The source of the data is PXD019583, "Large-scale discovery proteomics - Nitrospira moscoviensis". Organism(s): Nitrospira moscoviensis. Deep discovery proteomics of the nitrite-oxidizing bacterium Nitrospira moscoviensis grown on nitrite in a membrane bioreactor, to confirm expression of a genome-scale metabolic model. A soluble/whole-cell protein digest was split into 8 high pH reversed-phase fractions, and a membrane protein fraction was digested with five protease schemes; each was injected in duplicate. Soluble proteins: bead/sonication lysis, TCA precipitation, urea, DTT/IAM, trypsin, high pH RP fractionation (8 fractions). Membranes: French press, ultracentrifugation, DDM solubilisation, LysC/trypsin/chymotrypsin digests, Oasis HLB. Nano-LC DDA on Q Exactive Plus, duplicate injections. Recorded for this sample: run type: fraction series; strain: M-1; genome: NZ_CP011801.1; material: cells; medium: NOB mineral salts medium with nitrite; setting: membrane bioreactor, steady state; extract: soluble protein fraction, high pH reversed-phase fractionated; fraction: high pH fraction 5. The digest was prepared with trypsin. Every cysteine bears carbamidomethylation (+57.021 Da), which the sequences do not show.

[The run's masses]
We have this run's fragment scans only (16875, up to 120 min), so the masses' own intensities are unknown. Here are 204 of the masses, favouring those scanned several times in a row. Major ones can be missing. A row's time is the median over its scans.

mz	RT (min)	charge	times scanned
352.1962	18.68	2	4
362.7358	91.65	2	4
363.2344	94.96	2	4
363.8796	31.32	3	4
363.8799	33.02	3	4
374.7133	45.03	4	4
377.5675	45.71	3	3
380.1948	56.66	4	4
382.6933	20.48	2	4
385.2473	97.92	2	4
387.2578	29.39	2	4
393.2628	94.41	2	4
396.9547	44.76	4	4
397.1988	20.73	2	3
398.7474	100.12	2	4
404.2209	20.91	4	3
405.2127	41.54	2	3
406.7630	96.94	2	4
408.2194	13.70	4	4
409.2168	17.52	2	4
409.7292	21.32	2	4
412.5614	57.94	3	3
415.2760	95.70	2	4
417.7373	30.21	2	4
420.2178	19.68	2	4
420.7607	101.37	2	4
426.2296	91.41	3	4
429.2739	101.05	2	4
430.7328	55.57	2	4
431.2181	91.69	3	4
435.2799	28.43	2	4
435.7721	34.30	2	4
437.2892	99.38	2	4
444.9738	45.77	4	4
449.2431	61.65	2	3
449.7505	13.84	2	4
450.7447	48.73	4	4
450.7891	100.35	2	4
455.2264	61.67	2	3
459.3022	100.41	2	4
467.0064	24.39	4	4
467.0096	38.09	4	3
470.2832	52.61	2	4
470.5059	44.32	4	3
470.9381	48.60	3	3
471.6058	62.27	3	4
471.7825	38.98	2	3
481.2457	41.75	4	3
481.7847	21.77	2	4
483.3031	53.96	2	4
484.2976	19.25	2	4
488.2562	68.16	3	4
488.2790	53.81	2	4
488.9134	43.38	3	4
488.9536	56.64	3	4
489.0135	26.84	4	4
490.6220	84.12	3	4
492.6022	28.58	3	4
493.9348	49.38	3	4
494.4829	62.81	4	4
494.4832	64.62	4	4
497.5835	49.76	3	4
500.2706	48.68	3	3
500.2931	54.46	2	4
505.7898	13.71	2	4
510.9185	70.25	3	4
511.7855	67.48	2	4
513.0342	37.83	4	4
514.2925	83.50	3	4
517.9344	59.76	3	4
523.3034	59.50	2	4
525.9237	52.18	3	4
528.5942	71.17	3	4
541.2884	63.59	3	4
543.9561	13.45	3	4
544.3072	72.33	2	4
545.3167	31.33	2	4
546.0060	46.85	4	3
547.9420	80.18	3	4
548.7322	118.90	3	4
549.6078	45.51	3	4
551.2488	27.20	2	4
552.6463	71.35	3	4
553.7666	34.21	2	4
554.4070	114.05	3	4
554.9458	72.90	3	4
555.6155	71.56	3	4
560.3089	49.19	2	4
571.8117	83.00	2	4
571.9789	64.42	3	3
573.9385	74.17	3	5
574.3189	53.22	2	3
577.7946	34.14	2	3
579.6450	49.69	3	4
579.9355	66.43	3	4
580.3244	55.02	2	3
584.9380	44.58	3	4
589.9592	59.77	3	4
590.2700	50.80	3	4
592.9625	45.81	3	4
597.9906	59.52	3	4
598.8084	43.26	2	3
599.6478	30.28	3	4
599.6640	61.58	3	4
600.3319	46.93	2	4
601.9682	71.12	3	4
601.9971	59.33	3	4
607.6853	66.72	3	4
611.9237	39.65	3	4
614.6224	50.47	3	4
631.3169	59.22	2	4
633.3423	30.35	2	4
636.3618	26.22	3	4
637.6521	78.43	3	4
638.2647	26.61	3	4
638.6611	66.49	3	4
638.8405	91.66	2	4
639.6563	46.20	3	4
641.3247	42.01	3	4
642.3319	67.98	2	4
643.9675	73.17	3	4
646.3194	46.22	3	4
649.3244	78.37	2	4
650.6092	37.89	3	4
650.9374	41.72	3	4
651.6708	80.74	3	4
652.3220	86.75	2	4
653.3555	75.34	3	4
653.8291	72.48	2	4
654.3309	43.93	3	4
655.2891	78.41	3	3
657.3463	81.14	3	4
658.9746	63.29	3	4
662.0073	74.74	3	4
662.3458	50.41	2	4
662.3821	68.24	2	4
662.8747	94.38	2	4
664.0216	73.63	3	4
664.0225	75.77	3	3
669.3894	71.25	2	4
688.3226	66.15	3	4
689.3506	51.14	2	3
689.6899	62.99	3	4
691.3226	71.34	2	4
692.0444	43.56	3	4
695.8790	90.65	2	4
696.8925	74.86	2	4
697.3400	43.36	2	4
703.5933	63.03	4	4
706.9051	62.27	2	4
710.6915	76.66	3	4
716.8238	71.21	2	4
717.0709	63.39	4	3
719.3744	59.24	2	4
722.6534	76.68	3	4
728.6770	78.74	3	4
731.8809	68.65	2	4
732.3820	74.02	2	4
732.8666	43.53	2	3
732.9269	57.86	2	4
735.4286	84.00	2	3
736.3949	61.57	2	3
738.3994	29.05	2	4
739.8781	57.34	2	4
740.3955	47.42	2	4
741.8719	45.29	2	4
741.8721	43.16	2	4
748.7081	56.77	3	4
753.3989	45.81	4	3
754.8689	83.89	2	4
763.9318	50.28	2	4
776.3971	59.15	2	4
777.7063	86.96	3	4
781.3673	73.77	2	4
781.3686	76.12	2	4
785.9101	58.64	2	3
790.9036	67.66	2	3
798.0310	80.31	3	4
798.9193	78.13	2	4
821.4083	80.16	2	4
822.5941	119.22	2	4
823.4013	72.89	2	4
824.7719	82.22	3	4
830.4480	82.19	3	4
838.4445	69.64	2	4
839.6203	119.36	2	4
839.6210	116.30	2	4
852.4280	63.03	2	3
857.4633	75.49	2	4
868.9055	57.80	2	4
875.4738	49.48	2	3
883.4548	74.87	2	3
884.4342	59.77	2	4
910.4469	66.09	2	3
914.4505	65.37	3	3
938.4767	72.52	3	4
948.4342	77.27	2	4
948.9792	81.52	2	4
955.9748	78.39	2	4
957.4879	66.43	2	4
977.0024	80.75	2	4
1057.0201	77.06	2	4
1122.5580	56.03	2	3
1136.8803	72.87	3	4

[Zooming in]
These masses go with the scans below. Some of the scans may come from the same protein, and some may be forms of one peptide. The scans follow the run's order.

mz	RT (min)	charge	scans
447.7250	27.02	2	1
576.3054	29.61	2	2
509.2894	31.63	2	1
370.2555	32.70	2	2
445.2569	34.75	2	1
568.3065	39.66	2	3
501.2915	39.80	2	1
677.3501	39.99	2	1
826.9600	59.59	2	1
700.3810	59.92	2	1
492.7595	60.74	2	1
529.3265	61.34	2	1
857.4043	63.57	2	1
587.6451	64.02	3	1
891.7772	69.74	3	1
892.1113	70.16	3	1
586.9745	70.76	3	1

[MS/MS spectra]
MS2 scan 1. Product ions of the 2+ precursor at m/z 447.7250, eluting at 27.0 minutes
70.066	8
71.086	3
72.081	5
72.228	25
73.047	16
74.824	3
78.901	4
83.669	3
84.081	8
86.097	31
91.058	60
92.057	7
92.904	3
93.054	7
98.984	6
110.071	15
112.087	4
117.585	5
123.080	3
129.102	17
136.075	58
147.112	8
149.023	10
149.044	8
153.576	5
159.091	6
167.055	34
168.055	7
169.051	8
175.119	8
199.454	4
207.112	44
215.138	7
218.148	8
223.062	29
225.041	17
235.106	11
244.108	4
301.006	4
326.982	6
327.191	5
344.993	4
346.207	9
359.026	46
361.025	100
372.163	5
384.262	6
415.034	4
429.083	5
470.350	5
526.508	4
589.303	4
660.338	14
Fragment ions: 136.075 [imm(Y)] | 207.112 [a2+] | 129.102 [y1-H2O+] | 660.338 [y7+] | 235.106 [b2+] | 346.207 [y4+] | 218.148 [y2+] | 84.081 [imm(K-NH3)] | 147.112 [y1+] | 159.091 [imm(W)] | 372.163 [int. AGWG] | 589.303 [y6+]
Shortlist:
1. AYAGWGAAK (confidence 0.99)
Protein: HEAT repeat domain-containing protein (NITMOv2_4500, A0A0K2GJ22)

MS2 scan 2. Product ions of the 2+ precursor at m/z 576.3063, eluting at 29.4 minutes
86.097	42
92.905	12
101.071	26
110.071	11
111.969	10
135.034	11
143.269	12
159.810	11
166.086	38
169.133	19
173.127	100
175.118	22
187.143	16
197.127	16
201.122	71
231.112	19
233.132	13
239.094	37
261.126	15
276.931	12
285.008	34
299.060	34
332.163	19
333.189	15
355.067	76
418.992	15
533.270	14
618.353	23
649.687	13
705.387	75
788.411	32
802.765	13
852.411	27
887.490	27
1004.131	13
Fragment ions: 173.127 [a2+] | 705.387 [y7+] | 201.122 [b2+] | 86.097 [imm(L/I)] | 852.411 [y8+] | 887.490 [y9-CH4SO+] | 618.353 [y6+] | 175.118 [y1+]
Shortlist:
1. SIVM(+15.99)SGATTIR (confidence 0.99)
Protein: lipopolysaccharide heptosyltransferase II (gmhB, A0A0K2GGF9)

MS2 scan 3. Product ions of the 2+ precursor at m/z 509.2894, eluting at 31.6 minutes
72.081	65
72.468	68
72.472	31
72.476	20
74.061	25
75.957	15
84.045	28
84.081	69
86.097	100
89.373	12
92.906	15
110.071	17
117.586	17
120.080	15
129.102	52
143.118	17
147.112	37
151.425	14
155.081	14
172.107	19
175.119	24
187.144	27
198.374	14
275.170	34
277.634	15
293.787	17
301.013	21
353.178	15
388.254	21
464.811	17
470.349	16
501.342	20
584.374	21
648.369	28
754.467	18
Fragment ions: 86.097 [imm(L/I)] | 84.081 [imm(K-NH3)] | 72.081 [imm(V)] | 129.102 [y1-H2O+] | 147.112 [y1+] | 275.170 [y3+] | 84.045 [imm(Q-NH3)] | 648.369 [y6+] | 584.374 [y6-CH4SO+] | 388.254 [y4+] | 501.342 [y5+] | 172.107 [a2+] | 353.178 [b4-NH3+]
Shortlist:
1. QAAVM(+15.99)ILGAK (confidence 0.99)
Protein: lipopolysaccharide heptosyltransferase II (gmhB, A0A0K2GGF9)

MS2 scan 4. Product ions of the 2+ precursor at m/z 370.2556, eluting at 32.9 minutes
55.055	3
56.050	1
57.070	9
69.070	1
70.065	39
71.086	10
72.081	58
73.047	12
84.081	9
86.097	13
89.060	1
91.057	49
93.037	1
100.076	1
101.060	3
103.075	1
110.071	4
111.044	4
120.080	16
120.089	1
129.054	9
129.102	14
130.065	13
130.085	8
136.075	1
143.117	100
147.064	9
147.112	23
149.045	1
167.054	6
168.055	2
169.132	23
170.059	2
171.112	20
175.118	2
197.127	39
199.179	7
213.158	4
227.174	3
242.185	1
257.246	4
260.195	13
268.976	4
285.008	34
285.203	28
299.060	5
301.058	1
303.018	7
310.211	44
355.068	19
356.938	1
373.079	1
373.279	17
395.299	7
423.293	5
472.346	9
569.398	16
Fragment ions: 143.117 [a2+] | 72.081 [imm(V)] | 310.211 [int. PVL] | 197.127 [int. VP] | 70.065 [imm(P)] | 285.203 [y5++] | 169.132 [int. VP-CO] | 147.112 [y1+] | 171.112 [b2+] | 373.279 [y3+] | 569.398 [y5+] | 129.102 [y1-H2O+] | 260.195 [y2+] | 86.097 [imm(L/I)] | 472.346 [y4+] | 84.081 [imm(K-NH3)] | 130.085 [y1-NH3+] | 199.179 [int. LI-CO] | 423.293 [int. PVLI] | 213.158 [int. VL] | 227.174 [int. LI] | 242.185 [y2-H2O+]
Shortlist:
1. AVPVLIK (confidence 0.98)
Protein: HEAT repeat domain-containing protein (NITMOv2_4500, A0A0K2GJ22)

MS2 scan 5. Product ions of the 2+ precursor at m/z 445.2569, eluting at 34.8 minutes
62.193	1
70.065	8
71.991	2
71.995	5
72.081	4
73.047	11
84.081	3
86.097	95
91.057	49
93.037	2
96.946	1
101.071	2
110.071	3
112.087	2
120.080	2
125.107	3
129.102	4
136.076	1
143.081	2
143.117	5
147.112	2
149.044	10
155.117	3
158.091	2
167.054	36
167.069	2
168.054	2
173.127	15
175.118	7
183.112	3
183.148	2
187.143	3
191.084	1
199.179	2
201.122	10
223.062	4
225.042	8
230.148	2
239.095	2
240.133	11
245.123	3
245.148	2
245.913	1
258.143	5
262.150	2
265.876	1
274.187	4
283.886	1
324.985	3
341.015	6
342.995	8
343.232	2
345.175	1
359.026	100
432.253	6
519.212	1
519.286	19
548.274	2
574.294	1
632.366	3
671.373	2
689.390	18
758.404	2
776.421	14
Fragment ions: 86.097 [imm(L/I)] | 519.286 [y5+] | 689.390 [y7+] | 173.127 [a2+] | 776.421 [y8+] | 240.133 [b3-H2O+] | 201.122 [b2+] | 175.118 [y1+] | 432.253 [y4+] | 258.143 [b3+] | 632.366 [y6+] | 245.123 [y2-NH3+] | 183.112 [b2-H2O+] | 758.404 [y8-H2O+] | 158.091 [y1-NH3+] | 112.087 [imm(R-NH3)] | 671.373 [y7-H2O+] | 230.148 [a3+] | 262.150 [y2+] | 345.175 [int. SGLS]
Shortlist:
1. LSGLSGLSR (confidence 0.99)
Protein: lipopolysaccharide heptosyltransferase II (gmhB, A0A0K2GGF9)

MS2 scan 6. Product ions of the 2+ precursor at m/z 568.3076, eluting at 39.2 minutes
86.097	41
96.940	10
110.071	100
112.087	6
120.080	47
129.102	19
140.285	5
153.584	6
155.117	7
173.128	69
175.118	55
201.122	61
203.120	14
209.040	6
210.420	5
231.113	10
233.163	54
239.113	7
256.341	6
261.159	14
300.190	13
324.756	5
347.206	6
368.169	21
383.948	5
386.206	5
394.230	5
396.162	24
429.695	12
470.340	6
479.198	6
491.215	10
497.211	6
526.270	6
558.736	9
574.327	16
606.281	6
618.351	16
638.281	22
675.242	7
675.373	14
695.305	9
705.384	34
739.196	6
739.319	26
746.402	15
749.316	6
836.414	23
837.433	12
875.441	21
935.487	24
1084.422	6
Compared with scan 2, the neutral mass is about 16.00 Da lighter. The peaks in common include scan 2's b2+, y1+, y6+ and y7+. Shifted by that mass: scan 2's y8+ to 836.414.
Fragment ions: 173.128 [a2+] | 201.122 [b2+] | 175.118 [y1+] | 86.097 [imm(L/I)] | 705.384 [y7+] | 935.487 [y9+] | 836.414 [y8+] | 618.351 [y6+] | 300.190 [b3+] | 112.087 [imm(R-NH3)]
Shortlist:
1. SIVMSGATTIR (confidence 0.99)
Protein: lipopolysaccharide heptosyltransferase II (gmhB, A0A0K2GGF9)

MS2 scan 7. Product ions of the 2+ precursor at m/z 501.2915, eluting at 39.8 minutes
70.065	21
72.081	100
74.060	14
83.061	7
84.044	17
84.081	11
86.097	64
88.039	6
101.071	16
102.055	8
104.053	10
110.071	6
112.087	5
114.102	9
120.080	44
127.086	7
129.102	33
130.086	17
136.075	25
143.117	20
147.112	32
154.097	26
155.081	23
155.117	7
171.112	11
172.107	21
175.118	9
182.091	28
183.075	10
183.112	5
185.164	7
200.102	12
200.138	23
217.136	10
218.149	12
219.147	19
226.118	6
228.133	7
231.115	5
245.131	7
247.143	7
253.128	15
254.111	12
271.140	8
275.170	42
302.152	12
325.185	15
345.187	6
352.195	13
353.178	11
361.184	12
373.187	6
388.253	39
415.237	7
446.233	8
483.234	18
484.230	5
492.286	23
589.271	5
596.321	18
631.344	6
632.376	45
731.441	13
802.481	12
Against scan 3, this peptide measures about 16.00 Da lighter. The peaks in common include that scan's y1+, y3+ and y4+. Moved by the same mass: that scan's y6+ to 632.376.
Fragment ions: 72.081 [imm(V)] | 86.097 [imm(L/I)] | 632.376 [y6+] | 275.170 [y3+] | 388.253 [y4+] | 129.102 [y1-H2O+] | 147.112 [y1+] | 182.091 [b2-H2O+] | 200.138 [y2-H2O+] | 492.286 [prec-H2O++] | 172.107 [a2+] | 143.117 [int. AV-CO] | 483.234 [b5-H2O+] | 596.321 [b6-H2O+] | 130.086 [y1-NH3+] | 84.044 [imm(Q-NH3)] | 101.071 [a1+] | 253.128 [b3-H2O+] | 731.441 [y7+] | 352.195 [b4-H2O+] | 302.152 [int. AVM] | 802.481 [y8+] | 218.149 [y2+] | 254.111 [b3-NH3+] | 200.102 [b2+] | 353.178 [b4-NH3+] | 84.081 [imm(K-NH3)] | 171.112 [int. AV] | 217.136 [int. MI-CO] | 104.053 [imm(M)] | 183.075 [b2-NH3+] | 271.140 [b3+] | 245.131 [int. MI] | 415.237 [int. AVMI] | 373.187 [int. AAVM] | 231.115 [int. VM]
Shortlist:
1. QAAVMILGAK (confidence 0.99)
Protein: lipopolysaccharide heptosyltransferase II (gmhB, A0A0K2GGF9)

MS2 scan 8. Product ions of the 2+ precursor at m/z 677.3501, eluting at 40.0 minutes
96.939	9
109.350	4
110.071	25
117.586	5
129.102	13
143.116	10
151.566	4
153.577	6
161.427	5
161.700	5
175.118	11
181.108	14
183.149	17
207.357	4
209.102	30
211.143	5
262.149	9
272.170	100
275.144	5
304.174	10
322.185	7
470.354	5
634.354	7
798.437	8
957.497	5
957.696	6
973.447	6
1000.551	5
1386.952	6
Fragment ions: 272.170 [y2+] | 209.102 [b2+] | 110.071 [imm(H)] | 181.108 [a2+] | 175.118 [y1+] | 304.174 [b3-H2O+] | 322.185 [b3+]
Shortlist:
1. HAIASLGM(+15.99)IGDPR (confidence 0.90)
Protein: HEAT repeat domain-containing protein (NITMOv2_4500, A0A0K2GJ22)

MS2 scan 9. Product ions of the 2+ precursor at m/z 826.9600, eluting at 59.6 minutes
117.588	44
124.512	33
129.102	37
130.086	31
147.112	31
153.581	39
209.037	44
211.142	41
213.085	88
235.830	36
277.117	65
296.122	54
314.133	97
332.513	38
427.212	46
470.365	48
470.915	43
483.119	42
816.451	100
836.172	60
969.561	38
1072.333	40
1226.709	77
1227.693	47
Fragment ions: 816.451 [y8+] | 314.133 [int. PDT] | 1226.709 [y12+] | 296.122 [int. PDT-H2O] | 427.212 [b4+] | 211.142 [b2+] | 129.102 [y1-H2O+] | 130.086 [y1-NH3+] | 147.112 [y1+]
Shortlist:
1. IPDTPITVGQAQTAIK (confidence 0.90)
Protein: Uncharacterized protein (NITMOv2_1066, A0A0K2GA87)

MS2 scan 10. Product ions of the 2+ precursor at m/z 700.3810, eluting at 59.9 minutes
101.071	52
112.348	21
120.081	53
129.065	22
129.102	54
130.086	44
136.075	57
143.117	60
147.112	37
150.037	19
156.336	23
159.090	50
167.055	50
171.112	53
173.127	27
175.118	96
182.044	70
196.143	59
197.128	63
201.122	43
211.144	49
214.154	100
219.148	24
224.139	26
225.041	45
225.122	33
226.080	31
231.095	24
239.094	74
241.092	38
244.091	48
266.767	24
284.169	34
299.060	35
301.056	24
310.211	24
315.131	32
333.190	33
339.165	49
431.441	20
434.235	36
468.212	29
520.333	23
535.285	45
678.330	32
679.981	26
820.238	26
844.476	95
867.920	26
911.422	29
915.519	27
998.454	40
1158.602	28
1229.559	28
Fragment ions: 214.154 [a2+] | 844.476 [y7+] | 129.102 [y1-H2O+] | 101.071 [a1+] | 159.090 [imm(W)] | 339.165 [b3-NH3+] | 535.285 [y4+] | 130.086 [y1-NH3+] | 147.112 [y1+] | 434.235 [y3+] | 333.190 [y2+] | 225.122 [b2-NH3+] | 1158.602 [y10+] | 915.519 [y8+] | 224.139 [b2-H2O+] | 310.211 [int. PLV]
Shortlist:
1. QLNEAPLVTTWK (confidence 0.99)
Protein: DUF420 domain-containing protein (NITMOv2_3653, A0A0K2GGG1)

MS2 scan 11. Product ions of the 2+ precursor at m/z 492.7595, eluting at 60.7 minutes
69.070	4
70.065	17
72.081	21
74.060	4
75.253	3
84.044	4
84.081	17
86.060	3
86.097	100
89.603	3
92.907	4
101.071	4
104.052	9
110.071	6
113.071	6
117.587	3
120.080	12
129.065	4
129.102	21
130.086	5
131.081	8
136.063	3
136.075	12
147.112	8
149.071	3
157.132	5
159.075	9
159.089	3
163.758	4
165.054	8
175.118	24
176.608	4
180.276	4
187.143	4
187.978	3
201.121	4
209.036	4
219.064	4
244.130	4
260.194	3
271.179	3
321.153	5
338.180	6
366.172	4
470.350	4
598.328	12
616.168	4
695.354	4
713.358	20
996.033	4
Fragment ions: 86.097 [imm(L/I)] | 175.118 [y1+] | 713.358 [y5+] | 120.080 [imm(F)] | 136.075 [imm(Y)] | 598.328 [y4+] | 159.075 [b2+] | 131.081 [a2+] | 338.180 [y2+] | 321.153 [y2-NH3+] | 74.060 [imm(T)]
Shortlist:
1. GTIDFLYR (confidence 0.99)
Protein: Trehalose synthase (treT, A0A0K2GH21)

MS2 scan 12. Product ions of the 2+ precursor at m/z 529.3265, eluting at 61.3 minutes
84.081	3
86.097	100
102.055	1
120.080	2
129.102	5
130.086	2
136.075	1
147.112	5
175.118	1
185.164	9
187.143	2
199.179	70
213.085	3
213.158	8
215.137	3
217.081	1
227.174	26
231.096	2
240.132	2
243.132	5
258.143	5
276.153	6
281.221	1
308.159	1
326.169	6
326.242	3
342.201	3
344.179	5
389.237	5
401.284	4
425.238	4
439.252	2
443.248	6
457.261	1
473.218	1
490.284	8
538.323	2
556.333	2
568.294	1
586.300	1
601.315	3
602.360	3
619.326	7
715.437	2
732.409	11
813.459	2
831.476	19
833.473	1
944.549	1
Fragment ions: 86.097 [imm(L/I)] | 199.179 [a2+] | 227.174 [b2+] | 831.476 [y7+] | 732.409 [y6+] | 185.164 [int. IV-CO] | 490.284 [y4+] | 213.158 [int. IV] | 619.326 [y5+] | 276.153 [y2+] | 443.248 [int. VLET] | 258.143 [y2-H2O+] | 389.237 [y3+] | 243.132 [int. LE] | 147.112 [y1+] | 129.102 [y1-H2O+] | 215.137 [int. TL] | 84.081 [imm(K-NH3)] | 601.315 [y5-H2O+] | 342.201 [int. VLE] | 326.242 [b3+] | 130.086 [y1-NH3+] | 187.143 [int. TL-CO] | 813.459 [y7-H2O+] | 102.055 [imm(E)] | 473.218 [int. ETLE]
Shortlist:
1. LIVLETLEK (confidence 0.99)
Protein: HEAT repeat domain-containing protein (NITMOv2_4500, A0A0K2GJ22)
Probably mixed in: ETLLSQIVR, 2+, precursor 529.81. Ions: 175.118 [y1+] | 231.096 [b2+] | 344.179 [b3+] | 457.261 [b4+] | 602.360 [y5+] | 715.437 [y6+]

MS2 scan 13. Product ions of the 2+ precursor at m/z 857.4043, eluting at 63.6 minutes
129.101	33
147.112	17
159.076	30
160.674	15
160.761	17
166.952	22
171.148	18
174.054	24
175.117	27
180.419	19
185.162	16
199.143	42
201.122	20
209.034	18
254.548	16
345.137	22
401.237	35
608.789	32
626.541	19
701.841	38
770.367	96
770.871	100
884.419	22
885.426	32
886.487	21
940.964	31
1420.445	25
Fragment ions: none made
Shortlist: none found

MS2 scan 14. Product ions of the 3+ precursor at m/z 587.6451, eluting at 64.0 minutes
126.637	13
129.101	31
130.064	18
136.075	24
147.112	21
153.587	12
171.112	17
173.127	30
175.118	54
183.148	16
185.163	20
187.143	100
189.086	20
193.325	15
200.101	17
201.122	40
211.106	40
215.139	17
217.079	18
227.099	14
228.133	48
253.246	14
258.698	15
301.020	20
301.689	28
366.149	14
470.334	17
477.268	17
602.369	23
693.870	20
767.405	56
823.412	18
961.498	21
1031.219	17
Fragment ions: 767.405 [y13++] | 175.118 [y1+] | 228.133 [b2+] | 211.106 [b2-NH3+] | 301.689 [y5++] | 602.369 [y5+] | 693.870 [y12++]
Shortlist:
1. VQFLQAVEEDGTLRR (confidence 0.90)
Protein: Putative Glycosyl hydrolase, family 13 (NITMOv2_1021, A0A0K2G926)

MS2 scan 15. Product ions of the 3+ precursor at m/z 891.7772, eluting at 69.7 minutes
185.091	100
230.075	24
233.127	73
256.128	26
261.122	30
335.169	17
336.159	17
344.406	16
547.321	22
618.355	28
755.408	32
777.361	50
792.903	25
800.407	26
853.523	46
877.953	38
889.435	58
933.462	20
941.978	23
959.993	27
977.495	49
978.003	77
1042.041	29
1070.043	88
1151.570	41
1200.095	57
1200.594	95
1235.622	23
Fragment ions: 185.091 [b2-H2O+] | 1200.594 [y10+] | 1070.043 [y19++] | 978.003 [y17++ M+1] | 233.127 [int. PY-CO] | 889.435 [y7+] | 1200.095 [y21++] | 977.495 [y17++] | 1151.570 [y20++] | 877.953 [y15++] | 261.122 [int. PY] | 256.128 [b3-H2O+] | 792.903 [y13++] | 1235.622 [y22++] | 941.978 [y16++] | 933.462 [y16-NH3++]
Shortlist:
1. TTAPYGQAQGIVREPVDCAPCLLR picked at isotope +1 (confidence 0.90)
Protein: lipopolysaccharide heptosyltransferase II (gmhB, A0A0K2GGF9)

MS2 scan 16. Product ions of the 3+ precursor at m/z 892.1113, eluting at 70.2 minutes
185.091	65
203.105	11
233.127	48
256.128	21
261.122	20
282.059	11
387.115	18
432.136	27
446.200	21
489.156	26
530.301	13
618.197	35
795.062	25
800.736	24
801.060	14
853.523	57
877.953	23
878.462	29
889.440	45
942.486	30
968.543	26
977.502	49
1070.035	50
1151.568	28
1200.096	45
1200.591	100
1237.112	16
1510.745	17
Fragment ions: 1200.591 [y10+] | 185.091 [b2-H2O+] | 1070.035 [y19++] | 977.502 [y17++] | 233.127 [int. PY-CO] | 889.440 [y7+] | 1200.096 [y21++] | 878.462 [y15++ M+1] | 1151.568 [y20++] | 489.156 [int. CAPC] | 877.953 [y15++] | 256.128 [b3-H2O+] | 446.200 [int. PYGQ] | 261.122 [int. PY] | 203.105 [b2+]
Shortlist:
1. TTAPYGQAQGIVREPVDCAPCLLR picked at isotope +2 (confidence 0.90)
Protein: lipopolysaccharide heptosyltransferase II (gmhB, A0A0K2GGF9)

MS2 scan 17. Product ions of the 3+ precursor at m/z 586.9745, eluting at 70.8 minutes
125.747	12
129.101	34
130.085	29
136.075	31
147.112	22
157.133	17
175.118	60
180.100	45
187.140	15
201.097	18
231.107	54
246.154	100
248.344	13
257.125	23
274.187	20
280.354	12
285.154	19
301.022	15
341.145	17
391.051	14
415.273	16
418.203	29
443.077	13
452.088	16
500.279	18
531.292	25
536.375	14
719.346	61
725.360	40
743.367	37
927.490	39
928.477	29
Fragment ions: 246.154 [y2+] | 719.346 [y7+] | 175.118 [y1+] | 725.360 [b7-H2O+] | 927.490 [b9+] | 743.367 [b7+] | 418.203 [y4+] | 531.292 [y5+]
Shortlist:
1. AVREDATIALGMIGDAR (confidence 0.90)
Protein: HEAT repeat domain-containing protein (NITMOv2_4500, A0A0K2GJ22)

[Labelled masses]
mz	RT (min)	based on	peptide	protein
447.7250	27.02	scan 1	AYAGWGAAK	HEAT repeat domain-containing protein (A0A0K2GJ22)
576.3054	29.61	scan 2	SIVM(+15.99)SGATTIR	gmhB
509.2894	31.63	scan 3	QAAVM(+15.99)ILGAK	gmhB
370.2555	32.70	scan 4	AVPVLIK	HEAT repeat domain-containing protein (A0A0K2GJ22)
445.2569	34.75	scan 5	LSGLSGLSR	gmhB
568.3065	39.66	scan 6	SIVMSGATTIR	gmhB
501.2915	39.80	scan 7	QAAVMILGAK	gmhB
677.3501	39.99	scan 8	HAIASLGM(+15.99)IGDPR	HEAT repeat domain-containing protein (A0A0K2GJ22)
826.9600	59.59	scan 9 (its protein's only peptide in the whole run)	IPDTPITVGQAQTAIK	Uncharacterized protein (A0A0K2GA87) (rests on one peptide)
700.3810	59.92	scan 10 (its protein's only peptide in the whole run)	QLNEAPLVTTWK	DUF420 domain-containing protein (A0A0K2GGG1) (rests on one peptide)
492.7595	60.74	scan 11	GTIDFLYR	treT
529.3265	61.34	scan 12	LIVLETLEK	HEAT repeat domain-containing protein (A0A0K2GJ22)
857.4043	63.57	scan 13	unlabelled	-
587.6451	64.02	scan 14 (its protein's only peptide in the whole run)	VQFLQAVEEDGTLRR	Putative Glycosyl hydrolase, family 13 (A0A0K2G926) (rests on one peptide)
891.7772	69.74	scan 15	TTAPYGQAQGIVREPVDCAPCLLR picked at isotope +1	gmhB
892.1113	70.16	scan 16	TTAPYGQAQGIVREPVDCAPCLLR picked at isotope +2	gmhB
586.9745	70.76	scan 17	AVREDATIALGMIGDAR	HEAT repeat domain-containing protein (A0A0K2GJ22)

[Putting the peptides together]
- Scans 1, 4, 8, 12 and 17: 5 peptides of HEAT repeat domain-containing protein (NITMOv2_4500, A0A0K2GJ22). These scans cover residues 52-60, 158-164, 244-260, 277-289 and 404-412 of its 454 residues.
- Scans 2, 3, 5, 6, 7, 15 and 16: 4 peptides of lipopolysaccharide heptosyltransferase II (gmhB, A0A0K2GGF9). These scans cover residues 237-246, 263-273, 314-337 and 362-370 of its 594 residues.